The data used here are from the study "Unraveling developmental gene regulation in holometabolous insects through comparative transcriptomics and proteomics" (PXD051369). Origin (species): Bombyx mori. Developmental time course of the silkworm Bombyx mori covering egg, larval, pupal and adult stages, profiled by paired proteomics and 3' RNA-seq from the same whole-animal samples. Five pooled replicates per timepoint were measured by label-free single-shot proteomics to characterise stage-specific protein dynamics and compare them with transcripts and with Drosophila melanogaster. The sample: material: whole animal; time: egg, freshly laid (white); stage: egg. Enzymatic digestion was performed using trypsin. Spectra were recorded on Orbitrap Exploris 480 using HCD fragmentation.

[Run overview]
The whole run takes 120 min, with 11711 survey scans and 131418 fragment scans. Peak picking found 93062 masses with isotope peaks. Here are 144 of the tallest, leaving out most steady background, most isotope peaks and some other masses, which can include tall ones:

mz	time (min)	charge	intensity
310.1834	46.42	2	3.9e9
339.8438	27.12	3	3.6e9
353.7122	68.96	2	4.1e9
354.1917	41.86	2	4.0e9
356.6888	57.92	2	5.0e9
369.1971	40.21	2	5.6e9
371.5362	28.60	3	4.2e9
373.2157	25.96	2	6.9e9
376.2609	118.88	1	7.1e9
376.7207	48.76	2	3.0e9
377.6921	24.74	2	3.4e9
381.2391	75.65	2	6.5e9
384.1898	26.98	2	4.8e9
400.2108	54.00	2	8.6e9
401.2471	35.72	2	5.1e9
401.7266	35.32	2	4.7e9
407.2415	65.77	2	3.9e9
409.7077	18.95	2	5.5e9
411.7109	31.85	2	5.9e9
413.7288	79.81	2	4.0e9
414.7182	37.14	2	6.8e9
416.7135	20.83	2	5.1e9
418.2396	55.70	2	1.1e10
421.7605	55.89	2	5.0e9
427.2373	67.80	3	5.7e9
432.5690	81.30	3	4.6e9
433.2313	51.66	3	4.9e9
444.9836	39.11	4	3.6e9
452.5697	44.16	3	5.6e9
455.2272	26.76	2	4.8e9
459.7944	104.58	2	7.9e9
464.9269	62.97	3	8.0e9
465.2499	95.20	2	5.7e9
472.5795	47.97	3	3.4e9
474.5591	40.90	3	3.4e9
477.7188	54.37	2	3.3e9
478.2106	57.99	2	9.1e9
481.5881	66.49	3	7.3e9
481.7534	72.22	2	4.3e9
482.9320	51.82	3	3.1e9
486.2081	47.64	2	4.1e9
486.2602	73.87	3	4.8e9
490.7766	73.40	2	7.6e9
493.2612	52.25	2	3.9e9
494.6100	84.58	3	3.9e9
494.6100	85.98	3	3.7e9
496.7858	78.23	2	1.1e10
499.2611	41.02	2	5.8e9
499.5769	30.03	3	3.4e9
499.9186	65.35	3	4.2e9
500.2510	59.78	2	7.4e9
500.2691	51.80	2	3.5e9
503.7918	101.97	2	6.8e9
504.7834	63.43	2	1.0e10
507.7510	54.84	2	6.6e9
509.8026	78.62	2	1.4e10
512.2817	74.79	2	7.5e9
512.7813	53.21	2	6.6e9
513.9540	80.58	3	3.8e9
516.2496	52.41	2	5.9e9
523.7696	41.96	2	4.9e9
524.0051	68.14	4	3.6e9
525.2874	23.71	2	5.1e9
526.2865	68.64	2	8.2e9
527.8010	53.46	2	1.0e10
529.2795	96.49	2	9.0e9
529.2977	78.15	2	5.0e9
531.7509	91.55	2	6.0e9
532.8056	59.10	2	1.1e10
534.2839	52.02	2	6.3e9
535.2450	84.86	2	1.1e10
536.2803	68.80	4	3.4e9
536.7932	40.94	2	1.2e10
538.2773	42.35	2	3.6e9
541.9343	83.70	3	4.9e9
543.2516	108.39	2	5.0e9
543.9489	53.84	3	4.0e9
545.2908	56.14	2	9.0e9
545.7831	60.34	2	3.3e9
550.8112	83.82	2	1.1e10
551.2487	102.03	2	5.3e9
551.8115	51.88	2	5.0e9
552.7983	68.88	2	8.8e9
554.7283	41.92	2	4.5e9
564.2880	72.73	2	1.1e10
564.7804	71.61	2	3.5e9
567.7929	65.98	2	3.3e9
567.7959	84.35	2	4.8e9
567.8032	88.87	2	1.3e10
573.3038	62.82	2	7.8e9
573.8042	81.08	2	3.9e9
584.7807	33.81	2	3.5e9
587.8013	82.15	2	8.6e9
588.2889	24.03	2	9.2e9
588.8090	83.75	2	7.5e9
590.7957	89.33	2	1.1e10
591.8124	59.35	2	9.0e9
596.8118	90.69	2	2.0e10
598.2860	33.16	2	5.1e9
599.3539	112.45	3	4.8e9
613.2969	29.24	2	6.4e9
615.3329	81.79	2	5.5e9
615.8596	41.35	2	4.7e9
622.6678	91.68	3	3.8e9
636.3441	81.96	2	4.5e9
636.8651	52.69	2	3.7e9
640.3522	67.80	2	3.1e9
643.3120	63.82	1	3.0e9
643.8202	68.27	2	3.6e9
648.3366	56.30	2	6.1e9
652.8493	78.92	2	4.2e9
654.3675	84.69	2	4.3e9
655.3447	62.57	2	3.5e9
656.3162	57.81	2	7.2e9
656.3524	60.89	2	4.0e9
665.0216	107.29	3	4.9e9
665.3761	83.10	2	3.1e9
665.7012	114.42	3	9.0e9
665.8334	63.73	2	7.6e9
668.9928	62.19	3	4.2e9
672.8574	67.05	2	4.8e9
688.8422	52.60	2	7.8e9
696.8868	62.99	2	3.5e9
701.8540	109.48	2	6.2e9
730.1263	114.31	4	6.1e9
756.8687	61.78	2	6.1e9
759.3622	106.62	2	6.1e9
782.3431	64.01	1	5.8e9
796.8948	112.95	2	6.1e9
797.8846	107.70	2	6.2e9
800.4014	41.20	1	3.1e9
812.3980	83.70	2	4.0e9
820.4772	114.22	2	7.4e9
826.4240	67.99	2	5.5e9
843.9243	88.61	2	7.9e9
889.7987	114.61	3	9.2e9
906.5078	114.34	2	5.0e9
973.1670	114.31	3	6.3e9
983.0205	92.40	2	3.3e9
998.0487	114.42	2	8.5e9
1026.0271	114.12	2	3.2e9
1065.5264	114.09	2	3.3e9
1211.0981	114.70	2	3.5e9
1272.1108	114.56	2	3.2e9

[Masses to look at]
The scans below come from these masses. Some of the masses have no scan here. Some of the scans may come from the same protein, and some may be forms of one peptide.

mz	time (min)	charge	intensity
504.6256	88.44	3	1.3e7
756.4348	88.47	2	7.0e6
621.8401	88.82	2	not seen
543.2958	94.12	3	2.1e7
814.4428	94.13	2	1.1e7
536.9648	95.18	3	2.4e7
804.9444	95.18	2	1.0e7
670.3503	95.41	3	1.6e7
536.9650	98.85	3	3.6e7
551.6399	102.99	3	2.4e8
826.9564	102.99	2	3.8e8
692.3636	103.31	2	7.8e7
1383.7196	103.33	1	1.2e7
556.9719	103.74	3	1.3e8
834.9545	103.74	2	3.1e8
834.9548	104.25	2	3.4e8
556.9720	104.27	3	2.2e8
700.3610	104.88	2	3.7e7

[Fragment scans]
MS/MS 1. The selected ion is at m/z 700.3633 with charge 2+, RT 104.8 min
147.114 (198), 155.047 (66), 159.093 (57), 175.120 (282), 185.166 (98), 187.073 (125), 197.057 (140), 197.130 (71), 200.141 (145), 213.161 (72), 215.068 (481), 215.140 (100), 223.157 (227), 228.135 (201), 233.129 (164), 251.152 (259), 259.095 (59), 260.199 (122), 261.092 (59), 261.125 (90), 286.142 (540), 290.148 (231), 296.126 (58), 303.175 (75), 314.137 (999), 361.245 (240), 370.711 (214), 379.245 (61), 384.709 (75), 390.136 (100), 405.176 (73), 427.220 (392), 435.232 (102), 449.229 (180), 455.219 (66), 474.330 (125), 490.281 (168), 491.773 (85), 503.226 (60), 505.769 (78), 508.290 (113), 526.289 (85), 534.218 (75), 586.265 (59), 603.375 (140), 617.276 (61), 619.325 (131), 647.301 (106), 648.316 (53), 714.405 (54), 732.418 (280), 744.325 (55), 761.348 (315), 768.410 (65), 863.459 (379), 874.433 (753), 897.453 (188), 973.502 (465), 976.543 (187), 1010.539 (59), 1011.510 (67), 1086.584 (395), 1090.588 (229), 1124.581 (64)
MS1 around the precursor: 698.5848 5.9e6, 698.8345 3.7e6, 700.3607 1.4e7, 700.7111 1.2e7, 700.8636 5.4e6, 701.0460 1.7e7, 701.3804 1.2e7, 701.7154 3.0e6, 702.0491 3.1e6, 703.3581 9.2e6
Labelled peaks: {"y1 +R": 175.120, "y2 +D": 290.148, "y3 +D": 405.176, "y4 +E": 534.218, "y5 +I": 647.301, "y6 +N": 761.348, "y7 +I": 874.433, "y8 +V": 973.502, "y9 +L": 1086.584, "b2 +[Acetyl]-DG": 215.068, "b3 +V": 314.137, "b4 +L": 427.220, "b5 +V": 526.289, "y6-NH3": 744.325, "b2-H2O": 197.057, "b3-H2O": 296.126, "a2": 187.073, "a3": 286.142, "int VL-CO": 185.166, "int IN-CO": 200.141, "int VL": 213.161, "int IN": 228.135}
Rank 1: [Acetyl]-DGVLVINIEDDR (moderate)

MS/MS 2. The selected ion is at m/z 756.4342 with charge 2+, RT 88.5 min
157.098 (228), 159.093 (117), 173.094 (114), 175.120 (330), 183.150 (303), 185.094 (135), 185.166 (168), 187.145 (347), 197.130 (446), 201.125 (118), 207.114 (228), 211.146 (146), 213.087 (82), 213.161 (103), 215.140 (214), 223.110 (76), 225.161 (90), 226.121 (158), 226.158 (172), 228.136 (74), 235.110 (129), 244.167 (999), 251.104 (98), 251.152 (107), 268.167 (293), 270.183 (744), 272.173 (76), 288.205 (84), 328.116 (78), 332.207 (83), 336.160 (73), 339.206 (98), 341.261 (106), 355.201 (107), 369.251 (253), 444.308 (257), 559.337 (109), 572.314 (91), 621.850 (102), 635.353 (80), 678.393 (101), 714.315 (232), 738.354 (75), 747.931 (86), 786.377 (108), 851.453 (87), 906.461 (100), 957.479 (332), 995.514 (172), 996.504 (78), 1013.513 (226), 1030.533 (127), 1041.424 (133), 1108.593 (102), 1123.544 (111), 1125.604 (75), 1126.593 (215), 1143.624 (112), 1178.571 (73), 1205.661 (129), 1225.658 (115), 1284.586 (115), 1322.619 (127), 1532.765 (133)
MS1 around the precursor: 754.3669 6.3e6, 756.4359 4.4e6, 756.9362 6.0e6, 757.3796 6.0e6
Labelled peaks: {"y1 +R": 175.120, "y2 +I": 288.205, "y3 +R": 444.308, "y4 +D": 559.337, "y8": 1030.533, "y9 +I": 1143.624, "y9^2+": 572.314, "y10^2+ +V": 621.850, "y11^2+ +L": 678.393, "b2 +GV": 157.098, "b3 +L": 270.183, "b4 +V": 369.251, "y6-NH3": 786.377, "y8-NH3": 1013.513, "y9-H2O": 1125.604, "y9-NH3": 1126.593, "y10-NH3": 1225.658, "precursor-NH3^2+": 747.931}
Rank 1: GVLVINIEDDRIR (very high)

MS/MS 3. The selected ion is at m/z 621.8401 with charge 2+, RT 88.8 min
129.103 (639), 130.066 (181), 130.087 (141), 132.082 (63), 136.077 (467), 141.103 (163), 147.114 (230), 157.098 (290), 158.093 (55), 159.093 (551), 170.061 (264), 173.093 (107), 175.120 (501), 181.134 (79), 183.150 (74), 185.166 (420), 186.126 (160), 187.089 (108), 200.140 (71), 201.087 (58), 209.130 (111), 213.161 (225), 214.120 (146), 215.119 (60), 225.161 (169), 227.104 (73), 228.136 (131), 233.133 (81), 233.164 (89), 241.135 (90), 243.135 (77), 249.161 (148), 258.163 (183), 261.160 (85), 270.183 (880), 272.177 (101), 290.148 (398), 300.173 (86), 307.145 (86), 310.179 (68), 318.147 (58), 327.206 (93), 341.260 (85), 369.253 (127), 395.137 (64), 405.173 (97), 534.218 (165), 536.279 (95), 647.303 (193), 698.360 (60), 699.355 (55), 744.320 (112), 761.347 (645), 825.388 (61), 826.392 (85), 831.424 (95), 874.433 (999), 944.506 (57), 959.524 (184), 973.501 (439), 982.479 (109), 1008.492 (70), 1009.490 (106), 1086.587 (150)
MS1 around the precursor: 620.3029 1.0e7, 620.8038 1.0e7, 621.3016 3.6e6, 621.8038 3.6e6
Compared with scan 2, the neutral mass is about 269.19 Da lighter. The peaks in common include scan 2's b2, b3, b4 and y1. Shifted by that mass: that scan's y4 to 290.148 (y2 here), y8 to 761.347 (y6 here), y9 to 874.433 (y7 here).
Labelled peaks: {"y1 +R": 175.120, "y2 +D": 290.148, "y3 +D": 405.173, "y4 +E": 534.218, "y5 +I": 647.303, "y6 +N": 761.347, "y7 +I": 874.433, "y8 +V": 973.501, "y9 +L": 1086.587, "b2 +GV": 157.098, "b3 +L": 270.183, "b4 +V": 369.253, "y1-NH3": 158.093, "y6-NH3": 744.320, "a2": 129.103, "a4": 341.260, "int VL-CO": 185.166, "int IN-CO": 200.140, "int VL": 213.161, "int IN": 228.136, "int IE": 243.135, "int VIN": 327.206}
Rank 1: GVLVINIEDDR (very high)

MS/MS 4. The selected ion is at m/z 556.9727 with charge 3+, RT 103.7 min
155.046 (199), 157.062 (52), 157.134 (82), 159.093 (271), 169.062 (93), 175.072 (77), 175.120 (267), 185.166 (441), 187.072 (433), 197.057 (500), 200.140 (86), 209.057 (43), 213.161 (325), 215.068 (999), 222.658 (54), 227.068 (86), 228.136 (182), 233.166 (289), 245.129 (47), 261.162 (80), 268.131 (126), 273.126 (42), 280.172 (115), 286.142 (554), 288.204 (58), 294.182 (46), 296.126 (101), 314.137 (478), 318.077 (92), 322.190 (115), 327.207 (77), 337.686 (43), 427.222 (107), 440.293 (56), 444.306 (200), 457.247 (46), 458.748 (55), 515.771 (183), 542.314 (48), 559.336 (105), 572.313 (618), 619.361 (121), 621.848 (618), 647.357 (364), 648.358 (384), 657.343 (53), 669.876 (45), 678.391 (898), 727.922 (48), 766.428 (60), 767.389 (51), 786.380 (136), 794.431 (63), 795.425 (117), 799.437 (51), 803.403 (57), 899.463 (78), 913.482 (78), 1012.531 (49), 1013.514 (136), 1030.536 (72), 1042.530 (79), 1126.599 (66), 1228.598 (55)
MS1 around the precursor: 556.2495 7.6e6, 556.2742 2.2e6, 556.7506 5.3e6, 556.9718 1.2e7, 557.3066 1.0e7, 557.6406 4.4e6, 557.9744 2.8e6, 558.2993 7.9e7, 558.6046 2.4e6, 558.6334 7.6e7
Compared with scan 2, this peptide measures about 157.04 Da heavier. Recurring here: scan 2's y1, y2, y3, y4, y8, y9^2+, y10^2+ and y11^2+. Moved by the same mass: scan 2's b2 to 314.137 (b3 here), b3 to 427.222 (b4 here).
Labelled peaks: {"y1 +R": 175.120, "y2 +I": 288.204, "y3 +R": 444.306, "y3^2+": 222.658, "y4 +D": 559.336, "y4^2+": 280.172, "y5^2+ +D": 337.686, "y6 +E": 803.403, "y7^2+ +I": 458.748, "y8 +N": 1030.536, "y8^2+": 515.771, "y9^2+ +I": 572.313, "y10^2+ +V": 621.848, "y11^2+ +L": 678.391, "y12^2+ +V": 727.922, "b2 +[Acetyl]-DG": 215.068, "b3 +V": 314.137, "b4 +L": 427.222, "y4-NH3": 542.314, "y5-NH3": 657.343, "y6-NH3": 786.380, "y7-NH3": 899.463, "y8-H2O": 1012.531, "y8-NH3": 1013.514, "y9-NH3": 1126.599, "y11-NH3^2+": 669.876, "b2-H2O": 197.057, "b3-H2O": 296.126, "a2": 187.072, "a3": 286.142, "int VL-CO": 185.166, "int IN-CO": 200.140, "int VL": 213.161, "int IN": 228.136, "int VIN": 327.207, "int LVIN": 440.293}
Rank 1: [Acetyl]-DGVLVINIEDDRIR (high)

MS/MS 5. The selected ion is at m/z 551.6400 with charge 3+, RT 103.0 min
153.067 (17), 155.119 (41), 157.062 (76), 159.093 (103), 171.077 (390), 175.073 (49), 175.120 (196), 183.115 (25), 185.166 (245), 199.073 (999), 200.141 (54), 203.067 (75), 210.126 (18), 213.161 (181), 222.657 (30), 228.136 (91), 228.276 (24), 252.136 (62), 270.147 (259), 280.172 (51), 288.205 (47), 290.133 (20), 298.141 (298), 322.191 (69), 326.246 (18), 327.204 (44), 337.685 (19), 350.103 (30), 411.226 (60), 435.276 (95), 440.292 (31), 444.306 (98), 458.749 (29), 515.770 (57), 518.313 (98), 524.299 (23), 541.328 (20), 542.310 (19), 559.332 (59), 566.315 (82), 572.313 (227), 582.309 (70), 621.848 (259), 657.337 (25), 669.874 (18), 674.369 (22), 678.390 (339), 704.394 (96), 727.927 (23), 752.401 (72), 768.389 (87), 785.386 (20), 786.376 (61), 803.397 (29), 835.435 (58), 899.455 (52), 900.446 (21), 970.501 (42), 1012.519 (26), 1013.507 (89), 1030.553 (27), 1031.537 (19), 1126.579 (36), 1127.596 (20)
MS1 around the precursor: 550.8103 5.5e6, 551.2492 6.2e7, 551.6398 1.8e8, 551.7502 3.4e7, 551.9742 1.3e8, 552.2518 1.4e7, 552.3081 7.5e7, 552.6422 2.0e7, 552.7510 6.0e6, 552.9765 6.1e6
Against scan 4, this peptide measures about 16.00 Da lighter. Shared peaks include scan 4's y4^2+, y5^2+, y7^2+, y8^2+, y9^2+, y10^2+, y11^2+ and y12^2+. Shifted by that mass: that scan's b2 to 199.073, b3 to 298.141, b4 to 411.226.
Labelled peaks: {"y1 +R": 175.120, "y2 +I": 288.205, "y3 +R": 444.306, "y3^2+": 222.657, "y4 +D": 559.332, "y4^2+": 280.172, "y5 +D": 674.369, "y5^2+": 337.685, "y7^2+ +IE": 458.749, "y8^2+ +N": 515.770, "y9^2+ +I": 572.313, "y10^2+ +V": 621.848, "y11^2+ +L": 678.390, "y12^2+ +V": 727.927, "b2 +[Delta:H(2)C(2)]-DG": 199.073, "b3 +V": 298.141, "b4 +L": 411.226, "y4-H2O": 541.328, "y4-NH3": 542.310, "y5-NH3": 657.337, "y6-NH3": 786.376, "y8-H2O": 1012.519, "y8-NH3": 1013.507, "y11-NH3^2+": 669.874, "a2": 171.077, "a3": 270.147, "int VL-CO": 185.166, "int IN-CO": 200.141, "int VL": 213.161, "int IN": 228.136, "int LVI": 326.246, "int VIN": 327.204, "int LVIN": 440.292}
Rank 1: [Delta:H(2)C(2)]-DGVLVINIEDDRIR (high)

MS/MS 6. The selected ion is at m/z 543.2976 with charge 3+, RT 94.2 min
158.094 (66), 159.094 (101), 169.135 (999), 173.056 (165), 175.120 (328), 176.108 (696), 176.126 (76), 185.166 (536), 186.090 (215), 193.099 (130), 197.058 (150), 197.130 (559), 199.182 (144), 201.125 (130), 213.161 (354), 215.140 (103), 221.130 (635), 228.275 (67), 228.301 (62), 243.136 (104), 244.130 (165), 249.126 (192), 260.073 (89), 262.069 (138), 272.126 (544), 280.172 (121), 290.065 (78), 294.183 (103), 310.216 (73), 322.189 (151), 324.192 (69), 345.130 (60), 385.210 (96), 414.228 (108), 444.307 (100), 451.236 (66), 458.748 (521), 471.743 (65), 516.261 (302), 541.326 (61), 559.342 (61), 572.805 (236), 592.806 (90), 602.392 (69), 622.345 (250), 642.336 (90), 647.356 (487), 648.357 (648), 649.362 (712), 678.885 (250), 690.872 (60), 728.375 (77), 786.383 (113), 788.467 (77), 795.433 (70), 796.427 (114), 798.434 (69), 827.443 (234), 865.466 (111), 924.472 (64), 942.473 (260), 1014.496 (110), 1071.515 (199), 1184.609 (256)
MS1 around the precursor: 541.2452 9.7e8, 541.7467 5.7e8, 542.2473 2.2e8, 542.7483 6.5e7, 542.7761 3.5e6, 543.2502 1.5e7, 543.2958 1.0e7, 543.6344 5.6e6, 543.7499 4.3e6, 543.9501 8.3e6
Relative to scan 5, this peptide measures about 25.03 Da lighter. The peaks in common include that scan's y1, y3, y4, y4^2+ and y7^2+.
Labelled peaks: {"y1 +R": 175.120, "y3 +RI": 444.307, "y4 +D": 559.342, "y4^2+": 280.172, "y7^2+ +IED": 458.748, "y8^2+ +N[Deamidated]": 516.261, "y9^2+ +I": 572.805, "y10^2+ +V": 622.345, "y11^2+ +L": 678.885, "b2 +DG": 173.056, "b3 +V": 272.126, "b4 +L": 385.210, "y1-NH3": 158.094, "y4-H2O": 541.326, "y6-NH3": 786.383, "y8-NH3": 1014.496, "a3": 244.130, "y1 iso1": 176.126}
Rank 1: DGVLVIN[Deamidated]IEDDRIR (very high)

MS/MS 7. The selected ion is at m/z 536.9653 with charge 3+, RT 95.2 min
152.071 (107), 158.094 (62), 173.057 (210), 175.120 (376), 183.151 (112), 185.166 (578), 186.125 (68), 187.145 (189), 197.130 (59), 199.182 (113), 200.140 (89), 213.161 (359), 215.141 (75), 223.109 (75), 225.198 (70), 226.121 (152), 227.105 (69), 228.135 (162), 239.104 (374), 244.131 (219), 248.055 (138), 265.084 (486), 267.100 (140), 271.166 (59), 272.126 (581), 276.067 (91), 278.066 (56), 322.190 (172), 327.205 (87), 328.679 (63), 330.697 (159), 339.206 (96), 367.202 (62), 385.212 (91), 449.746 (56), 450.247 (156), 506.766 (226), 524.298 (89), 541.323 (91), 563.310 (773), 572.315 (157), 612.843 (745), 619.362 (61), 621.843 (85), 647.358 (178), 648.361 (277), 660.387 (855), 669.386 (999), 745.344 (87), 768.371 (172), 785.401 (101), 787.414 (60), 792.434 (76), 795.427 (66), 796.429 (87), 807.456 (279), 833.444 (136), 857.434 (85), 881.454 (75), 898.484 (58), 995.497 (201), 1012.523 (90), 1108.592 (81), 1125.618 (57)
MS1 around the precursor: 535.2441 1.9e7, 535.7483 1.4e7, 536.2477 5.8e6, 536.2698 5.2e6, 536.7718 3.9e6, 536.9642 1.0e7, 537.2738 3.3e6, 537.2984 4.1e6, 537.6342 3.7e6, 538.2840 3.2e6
Relative to scan 6, this peptide measures about 19.00 Da lighter. The peaks in common include scan 6's b2, b3, b4 and y1. Moved by the same mass, divided by the ion's charge: scan 6's y8^2+ to 506.766, y9^2+ to 563.310, y10^2+ to 612.843, y11^2+ to 669.386.
Labelled peaks: {"y1 +R": 175.120, "y4 +D[Dehydrated]RI": 541.323, "y4^2+": 271.166, "y5^2+ +D": 328.679, "y6 +E": 785.401, "y7 +I": 898.484, "y7^2+": 449.746, "y8 +N": 1012.523, "y8^2+": 506.766, "y9 +I": 1125.618, "y9^2+": 563.310, "y10^2+ +V": 612.843, "y11^2+ +L": 669.386, "b2 +DG": 173.057, "b3 +V": 272.126, "b4 +L": 385.212, "y1-NH3": 158.094, "y4-NH3": 524.298, "y6-NH3": 768.371, "y7-NH3": 881.454, "y8-NH3": 995.497, "y9-NH3": 1108.592, "y11-H2O^2+": 660.387, "b4-H2O": 367.202, "a3": 244.131, "int VL-CO": 185.166, "int IN-CO": 200.140, "int VL": 213.161, "int IN": 228.135, "int VIN": 327.205}
Rank 1: DGVLVINIEDD[Dehydrated]RIR (high)

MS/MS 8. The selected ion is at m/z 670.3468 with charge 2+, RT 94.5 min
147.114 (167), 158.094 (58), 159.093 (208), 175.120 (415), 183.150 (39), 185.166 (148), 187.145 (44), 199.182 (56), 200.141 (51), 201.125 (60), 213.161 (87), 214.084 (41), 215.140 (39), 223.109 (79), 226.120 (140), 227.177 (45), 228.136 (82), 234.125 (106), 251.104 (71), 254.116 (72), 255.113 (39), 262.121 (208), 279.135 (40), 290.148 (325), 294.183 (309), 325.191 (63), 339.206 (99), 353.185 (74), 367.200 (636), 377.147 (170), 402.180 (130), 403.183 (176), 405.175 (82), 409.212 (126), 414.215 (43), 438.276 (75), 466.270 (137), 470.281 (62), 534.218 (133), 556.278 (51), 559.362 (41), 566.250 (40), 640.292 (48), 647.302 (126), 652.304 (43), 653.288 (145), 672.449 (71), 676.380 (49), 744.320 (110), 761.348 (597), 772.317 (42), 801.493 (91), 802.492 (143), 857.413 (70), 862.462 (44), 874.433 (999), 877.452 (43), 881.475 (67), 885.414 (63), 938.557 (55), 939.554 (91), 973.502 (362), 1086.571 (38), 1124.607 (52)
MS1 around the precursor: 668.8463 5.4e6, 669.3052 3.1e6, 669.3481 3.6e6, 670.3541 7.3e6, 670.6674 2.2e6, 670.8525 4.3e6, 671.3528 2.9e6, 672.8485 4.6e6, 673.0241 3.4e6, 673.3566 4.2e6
Compared with scan 3, the neutral mass is about 97.01 Da heavier. The peaks in common include scan 3's y1, y2, y3, y4, y5, y6, y7 and y8. Moved by the same mass: that scan's b2 to 254.116 (b3 here), b3 to 367.200 (b4 here), b4 to 466.270 (b5 here).
Labelled peaks: {"y1 +R": 175.120, "y2 +D": 290.148, "y3 +D": 405.175, "y4 +E": 534.218, "y5 +I": 647.302, "y6 +N": 761.348, "y7 +I": 874.433, "y8 +V": 973.502, "b3 +D[Dehydrated]GV": 254.116, "b4 +L": 367.200, "b5 +V": 466.270, "y1-NH3": 158.094, "y6-NH3": 744.320, "y7-NH3": 857.413, "a3": 226.120, "a4": 339.206, "a5": 438.276, "int VL-CO": 185.166, "int IN-CO": 200.141, "int VL": 213.161, "int IN": 228.136}
Rank 1: D[Dehydrated]GVLVINIEDDR (high)

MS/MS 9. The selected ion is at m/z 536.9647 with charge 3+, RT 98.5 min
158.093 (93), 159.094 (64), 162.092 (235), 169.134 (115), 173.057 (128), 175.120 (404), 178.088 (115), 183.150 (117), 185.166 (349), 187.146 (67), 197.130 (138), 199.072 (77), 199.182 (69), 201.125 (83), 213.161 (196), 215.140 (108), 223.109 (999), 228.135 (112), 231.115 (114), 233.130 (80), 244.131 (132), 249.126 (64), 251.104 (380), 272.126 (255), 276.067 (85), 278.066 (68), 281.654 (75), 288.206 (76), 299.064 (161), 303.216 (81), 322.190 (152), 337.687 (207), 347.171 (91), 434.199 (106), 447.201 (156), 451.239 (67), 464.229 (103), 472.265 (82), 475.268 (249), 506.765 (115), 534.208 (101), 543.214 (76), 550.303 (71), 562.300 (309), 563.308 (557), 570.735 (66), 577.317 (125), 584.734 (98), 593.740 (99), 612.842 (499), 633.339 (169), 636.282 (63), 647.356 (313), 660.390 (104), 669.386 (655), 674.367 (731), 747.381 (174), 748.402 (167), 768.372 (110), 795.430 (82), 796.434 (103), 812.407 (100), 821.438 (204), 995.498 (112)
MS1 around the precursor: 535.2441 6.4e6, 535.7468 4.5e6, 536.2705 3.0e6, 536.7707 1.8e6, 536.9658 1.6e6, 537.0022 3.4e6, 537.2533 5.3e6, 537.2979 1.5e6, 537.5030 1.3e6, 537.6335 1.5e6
The same precursor as scan 7, but 3 min later. A modification may sit on another residue here, which would move the fragments between the two sites. Shared peaks include scan 7's b2, b3, y1, y8^2+, y9^2+, y10^2+ and y11^2+.
Labelled peaks: {"y1 +R": 175.120, "y2 +I": 288.206, "y5 +DDR": 674.367, "y5^2+": 337.687, "y8^2+ +NIE[Dehydrated]": 506.765, "y9^2+ +I": 563.308, "y10^2+ +V": 612.842, "y11^2+ +L": 669.386, "b2 +DG": 173.057, "b3 +V": 272.126, "y1-NH3": 158.093, "y6-NH3": 768.372, "y8-NH3": 995.498, "a3": 244.131}
Rank 1: DGVLVINIE[Dehydrated]DDRIR (moderate); or DGVLVINIED[Dehydrated]DRIR (very low); or DGVLVINIEDD[Dehydrated]RIR (very low)
The fragments leave the site open.

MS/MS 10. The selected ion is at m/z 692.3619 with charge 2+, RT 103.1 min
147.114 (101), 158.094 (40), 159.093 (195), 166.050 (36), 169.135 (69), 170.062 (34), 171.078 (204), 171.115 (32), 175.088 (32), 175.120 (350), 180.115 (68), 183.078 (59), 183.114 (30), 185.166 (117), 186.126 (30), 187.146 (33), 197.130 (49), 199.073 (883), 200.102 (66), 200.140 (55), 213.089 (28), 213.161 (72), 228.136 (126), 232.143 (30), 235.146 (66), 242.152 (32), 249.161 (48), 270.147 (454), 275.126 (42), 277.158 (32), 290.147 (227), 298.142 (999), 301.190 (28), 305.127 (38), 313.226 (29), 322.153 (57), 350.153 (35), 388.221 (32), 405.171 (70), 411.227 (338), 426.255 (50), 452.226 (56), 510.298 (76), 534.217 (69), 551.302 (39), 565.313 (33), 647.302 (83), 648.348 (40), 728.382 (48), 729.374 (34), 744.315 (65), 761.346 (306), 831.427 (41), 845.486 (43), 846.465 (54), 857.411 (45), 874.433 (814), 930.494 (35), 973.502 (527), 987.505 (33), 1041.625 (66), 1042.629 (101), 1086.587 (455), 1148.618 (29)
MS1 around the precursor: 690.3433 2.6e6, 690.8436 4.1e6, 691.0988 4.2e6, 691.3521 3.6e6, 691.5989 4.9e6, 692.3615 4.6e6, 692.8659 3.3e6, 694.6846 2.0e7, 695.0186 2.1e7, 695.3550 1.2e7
Against scan 5, this peptide measures about 269.19 Da lighter. Recurring here: that scan's b2, b3, b4 and y1. Shifted by that mass: scan 5's y4 to 290.147 (y2 here), y5 to 405.171 (y3 here).
Labelled peaks: {"y1 +R": 175.120, "y2 +D": 290.147, "y3 +D": 405.171, "y4 +E": 534.217, "y5 +I": 647.302, "y6 +N": 761.346, "y7 +I": 874.433, "y8 +V": 973.502, "y9 +L": 1086.587, "b2 +[Delta:H(2)C(2)]-DG": 199.073, "b3 +V": 298.142, "b4 +L": 411.227, "b5 +V": 510.298, "y1-NH3": 158.094, "y6-NH3": 744.315, "y7-NH3": 857.411, "a2": 171.078, "a3": 270.147, "int VL-CO": 185.166, "int IN-CO": 200.140, "int VL": 213.161, "int IN": 228.136}
Rank 1: [Delta:H(2)C(2)]-DGVLVINIEDDR (high)

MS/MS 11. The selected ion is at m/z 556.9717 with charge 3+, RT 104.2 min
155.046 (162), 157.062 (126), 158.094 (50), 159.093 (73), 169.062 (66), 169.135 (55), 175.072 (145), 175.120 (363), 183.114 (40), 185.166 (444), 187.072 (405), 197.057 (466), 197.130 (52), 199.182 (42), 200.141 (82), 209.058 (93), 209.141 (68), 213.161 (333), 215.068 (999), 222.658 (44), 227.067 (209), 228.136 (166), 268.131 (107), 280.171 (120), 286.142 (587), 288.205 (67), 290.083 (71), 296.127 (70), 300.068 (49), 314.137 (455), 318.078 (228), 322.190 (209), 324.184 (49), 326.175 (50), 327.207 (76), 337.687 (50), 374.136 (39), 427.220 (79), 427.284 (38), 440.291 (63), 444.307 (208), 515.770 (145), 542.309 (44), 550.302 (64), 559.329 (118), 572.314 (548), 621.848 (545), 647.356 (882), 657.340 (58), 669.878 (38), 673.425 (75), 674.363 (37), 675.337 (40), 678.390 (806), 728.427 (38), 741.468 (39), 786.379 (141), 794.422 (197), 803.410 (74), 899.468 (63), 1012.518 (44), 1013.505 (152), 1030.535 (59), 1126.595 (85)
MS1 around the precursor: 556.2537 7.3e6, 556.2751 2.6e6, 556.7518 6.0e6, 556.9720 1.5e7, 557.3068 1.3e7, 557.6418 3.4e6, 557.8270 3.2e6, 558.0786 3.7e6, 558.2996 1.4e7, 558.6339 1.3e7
Same precursor as scan 4. Recurring here: scan 4's y4^2+, y5^2+, y6, y8, y8^2+, y9^2+, y10^2+ and y11^2+.
Labelled peaks: {"y1 +R": 175.120, "y2 +I": 288.205, "y3 +R": 444.307, "y3^2+": 222.658, "y4 +D": 559.329, "y4^2+": 280.171, "y5 +D": 674.363, "y5^2+": 337.687, "y6 +E": 803.410, "y8 +NI": 1030.535, "y8^2+": 515.770, "y9^2+ +I": 572.314, "y10^2+ +V": 621.848, "y11^2+ +L": 678.390, "b2 +[Acetyl]-DG": 215.068, "b3 +V": 314.137, "b4 +L": 427.220, "y1-NH3": 158.094, "y3-NH3": 427.284, "y4-NH3": 542.309, "y5-NH3": 657.340, "y6-NH3": 786.379, "y7-NH3": 899.468, "y8-H2O": 1012.518, "y8-NH3": 1013.505, "y9-NH3": 1126.595, "y11-NH3^2+": 669.878, "b2-H2O": 197.057, "b3-H2O": 296.127, "a2": 187.072, "a3": 286.142, "int VL-CO": 185.166, "int IN-CO": 200.141, "int VL": 213.161, "int IN": 228.136, "int VIN": 327.207, "int LVIN": 440.291}
Rank 1: [Acetyl]-DGVLVINIEDDRIR (high)

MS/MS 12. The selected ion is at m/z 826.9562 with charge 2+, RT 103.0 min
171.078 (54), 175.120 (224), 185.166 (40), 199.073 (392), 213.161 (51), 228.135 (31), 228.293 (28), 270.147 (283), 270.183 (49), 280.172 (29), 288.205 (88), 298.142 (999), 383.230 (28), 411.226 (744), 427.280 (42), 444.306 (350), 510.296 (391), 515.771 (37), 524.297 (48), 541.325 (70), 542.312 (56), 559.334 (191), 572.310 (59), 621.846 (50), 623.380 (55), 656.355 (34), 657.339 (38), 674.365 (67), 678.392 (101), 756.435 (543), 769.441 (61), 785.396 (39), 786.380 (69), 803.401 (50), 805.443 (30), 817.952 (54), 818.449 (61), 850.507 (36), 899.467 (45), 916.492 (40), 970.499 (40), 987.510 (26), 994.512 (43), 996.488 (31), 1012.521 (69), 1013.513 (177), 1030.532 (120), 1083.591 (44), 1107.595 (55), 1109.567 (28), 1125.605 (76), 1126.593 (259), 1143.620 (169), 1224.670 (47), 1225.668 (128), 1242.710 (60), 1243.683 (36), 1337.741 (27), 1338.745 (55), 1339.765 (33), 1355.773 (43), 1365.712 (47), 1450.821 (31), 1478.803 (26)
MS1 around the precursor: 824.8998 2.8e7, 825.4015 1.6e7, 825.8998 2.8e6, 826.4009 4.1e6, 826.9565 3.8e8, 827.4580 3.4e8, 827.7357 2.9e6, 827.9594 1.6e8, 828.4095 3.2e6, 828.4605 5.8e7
The same neutral mass as scan 5, at another charge and at about the same time. Recurring here: scan 5's y2, y3, y4, y5, y8^2+, y9^2+, y10^2+ and y11^2+.
Labelled peaks: {"y1 +R": 175.120, "y2 +I": 288.205, "y3 +R": 444.306, "y4 +D": 559.334, "y5 +D": 674.365, "y6 +E": 803.401, "y7 +I": 916.492, "y8 +N": 1030.532, "y8^2+": 515.771, "y9 +I": 1143.620, "y9^2+": 572.310, "y10^2+ +V": 621.846, "y11 +L": 1355.773, "y11^2+": 678.392, "y13^2+ +GV": 756.435, "b2 +[Delta:H(2)C(2)]-DG": 199.073, "b3 +V": 298.142, "b4 +L": 411.226, "b5 +V": 510.296, "b6 +I": 623.380, "b8 +NI": 850.507, "b12": 1365.712, "b13 +I": 1478.803, "y3-NH3": 427.280, "y4-H2O": 541.325, "y4-NH3": 542.312, "y5-H2O": 656.355, "y5-NH3": 657.339, "y6-H2O": 785.396, "y6-NH3": 786.380, "y7-NH3": 899.467, "y8-H2O": 1012.521, "y8-NH3": 1013.513, "y9-H2O": 1125.605, "y9-NH3": 1126.593, "y10-H2O": 1224.670, "y10-NH3": 1225.668, "y11-NH3": 1338.745, "a2": 171.078, "a3": 270.147, "a4": 383.230, "precursor-H2O^2+": 817.952, "precursor-NH3^2+": 818.449, "int VL-CO": 185.166, "int VL": 213.161, "int IN": 228.135, "int GVL": 270.183}
Rank 1: [Delta:H(2)C(2)]-DGVLVINIEDDRIR (high)

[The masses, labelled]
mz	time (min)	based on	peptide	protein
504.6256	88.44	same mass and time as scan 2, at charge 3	GVLVINIEDDRIR	VG
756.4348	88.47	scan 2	GVLVINIEDDRIR	VG
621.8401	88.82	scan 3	GVLVINIEDDR	VG
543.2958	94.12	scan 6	DGVLVIN[Deamidated]IEDDRIR	VG
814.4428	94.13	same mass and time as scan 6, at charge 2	DGVLVIN[Deamidated]IEDDRIR	VG
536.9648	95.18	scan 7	DGVLVINIEDD[Dehydrated]RIR	VG
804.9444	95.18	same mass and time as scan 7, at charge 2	DGVLVINIEDD[Dehydrated]RIR	VG
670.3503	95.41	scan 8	D[Dehydrated]GVLVINIEDDR	VG
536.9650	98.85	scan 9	DGVLVINIE[Dehydrated]DDRIR (site uncertain)	VG
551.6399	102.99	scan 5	[Delta:H(2)C(2)]-DGVLVINIEDDRIR	VG
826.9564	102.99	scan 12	[Delta:H(2)C(2)]-DGVLVINIEDDRIR	VG
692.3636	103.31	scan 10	[Delta:H(2)C(2)]-DGVLVINIEDDR	VG
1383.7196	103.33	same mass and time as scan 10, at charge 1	[Delta:H(2)C(2)]-DGVLVINIEDDR	VG
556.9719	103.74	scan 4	[Acetyl]-DGVLVINIEDDRIR	VG
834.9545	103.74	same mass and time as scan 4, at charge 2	[Acetyl]-DGVLVINIEDDRIR	VG
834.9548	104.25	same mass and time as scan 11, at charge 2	[Acetyl]-DGVLVINIEDDRIR	VG
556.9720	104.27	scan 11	[Acetyl]-DGVLVINIEDDRIR	VG
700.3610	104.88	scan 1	[Acetyl]-DGVLVINIEDDR (uncertain)	VG, if the peptide is right

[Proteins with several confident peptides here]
- Scans 2, 3, 4, 5, 6, 7, 8, 9, 10, 11 and 12: 4 peptides of Vitellogenin (VG, Q27309). These scans cover residues 1566-1579 of its 1782 residues. Scan 1 may belong here too.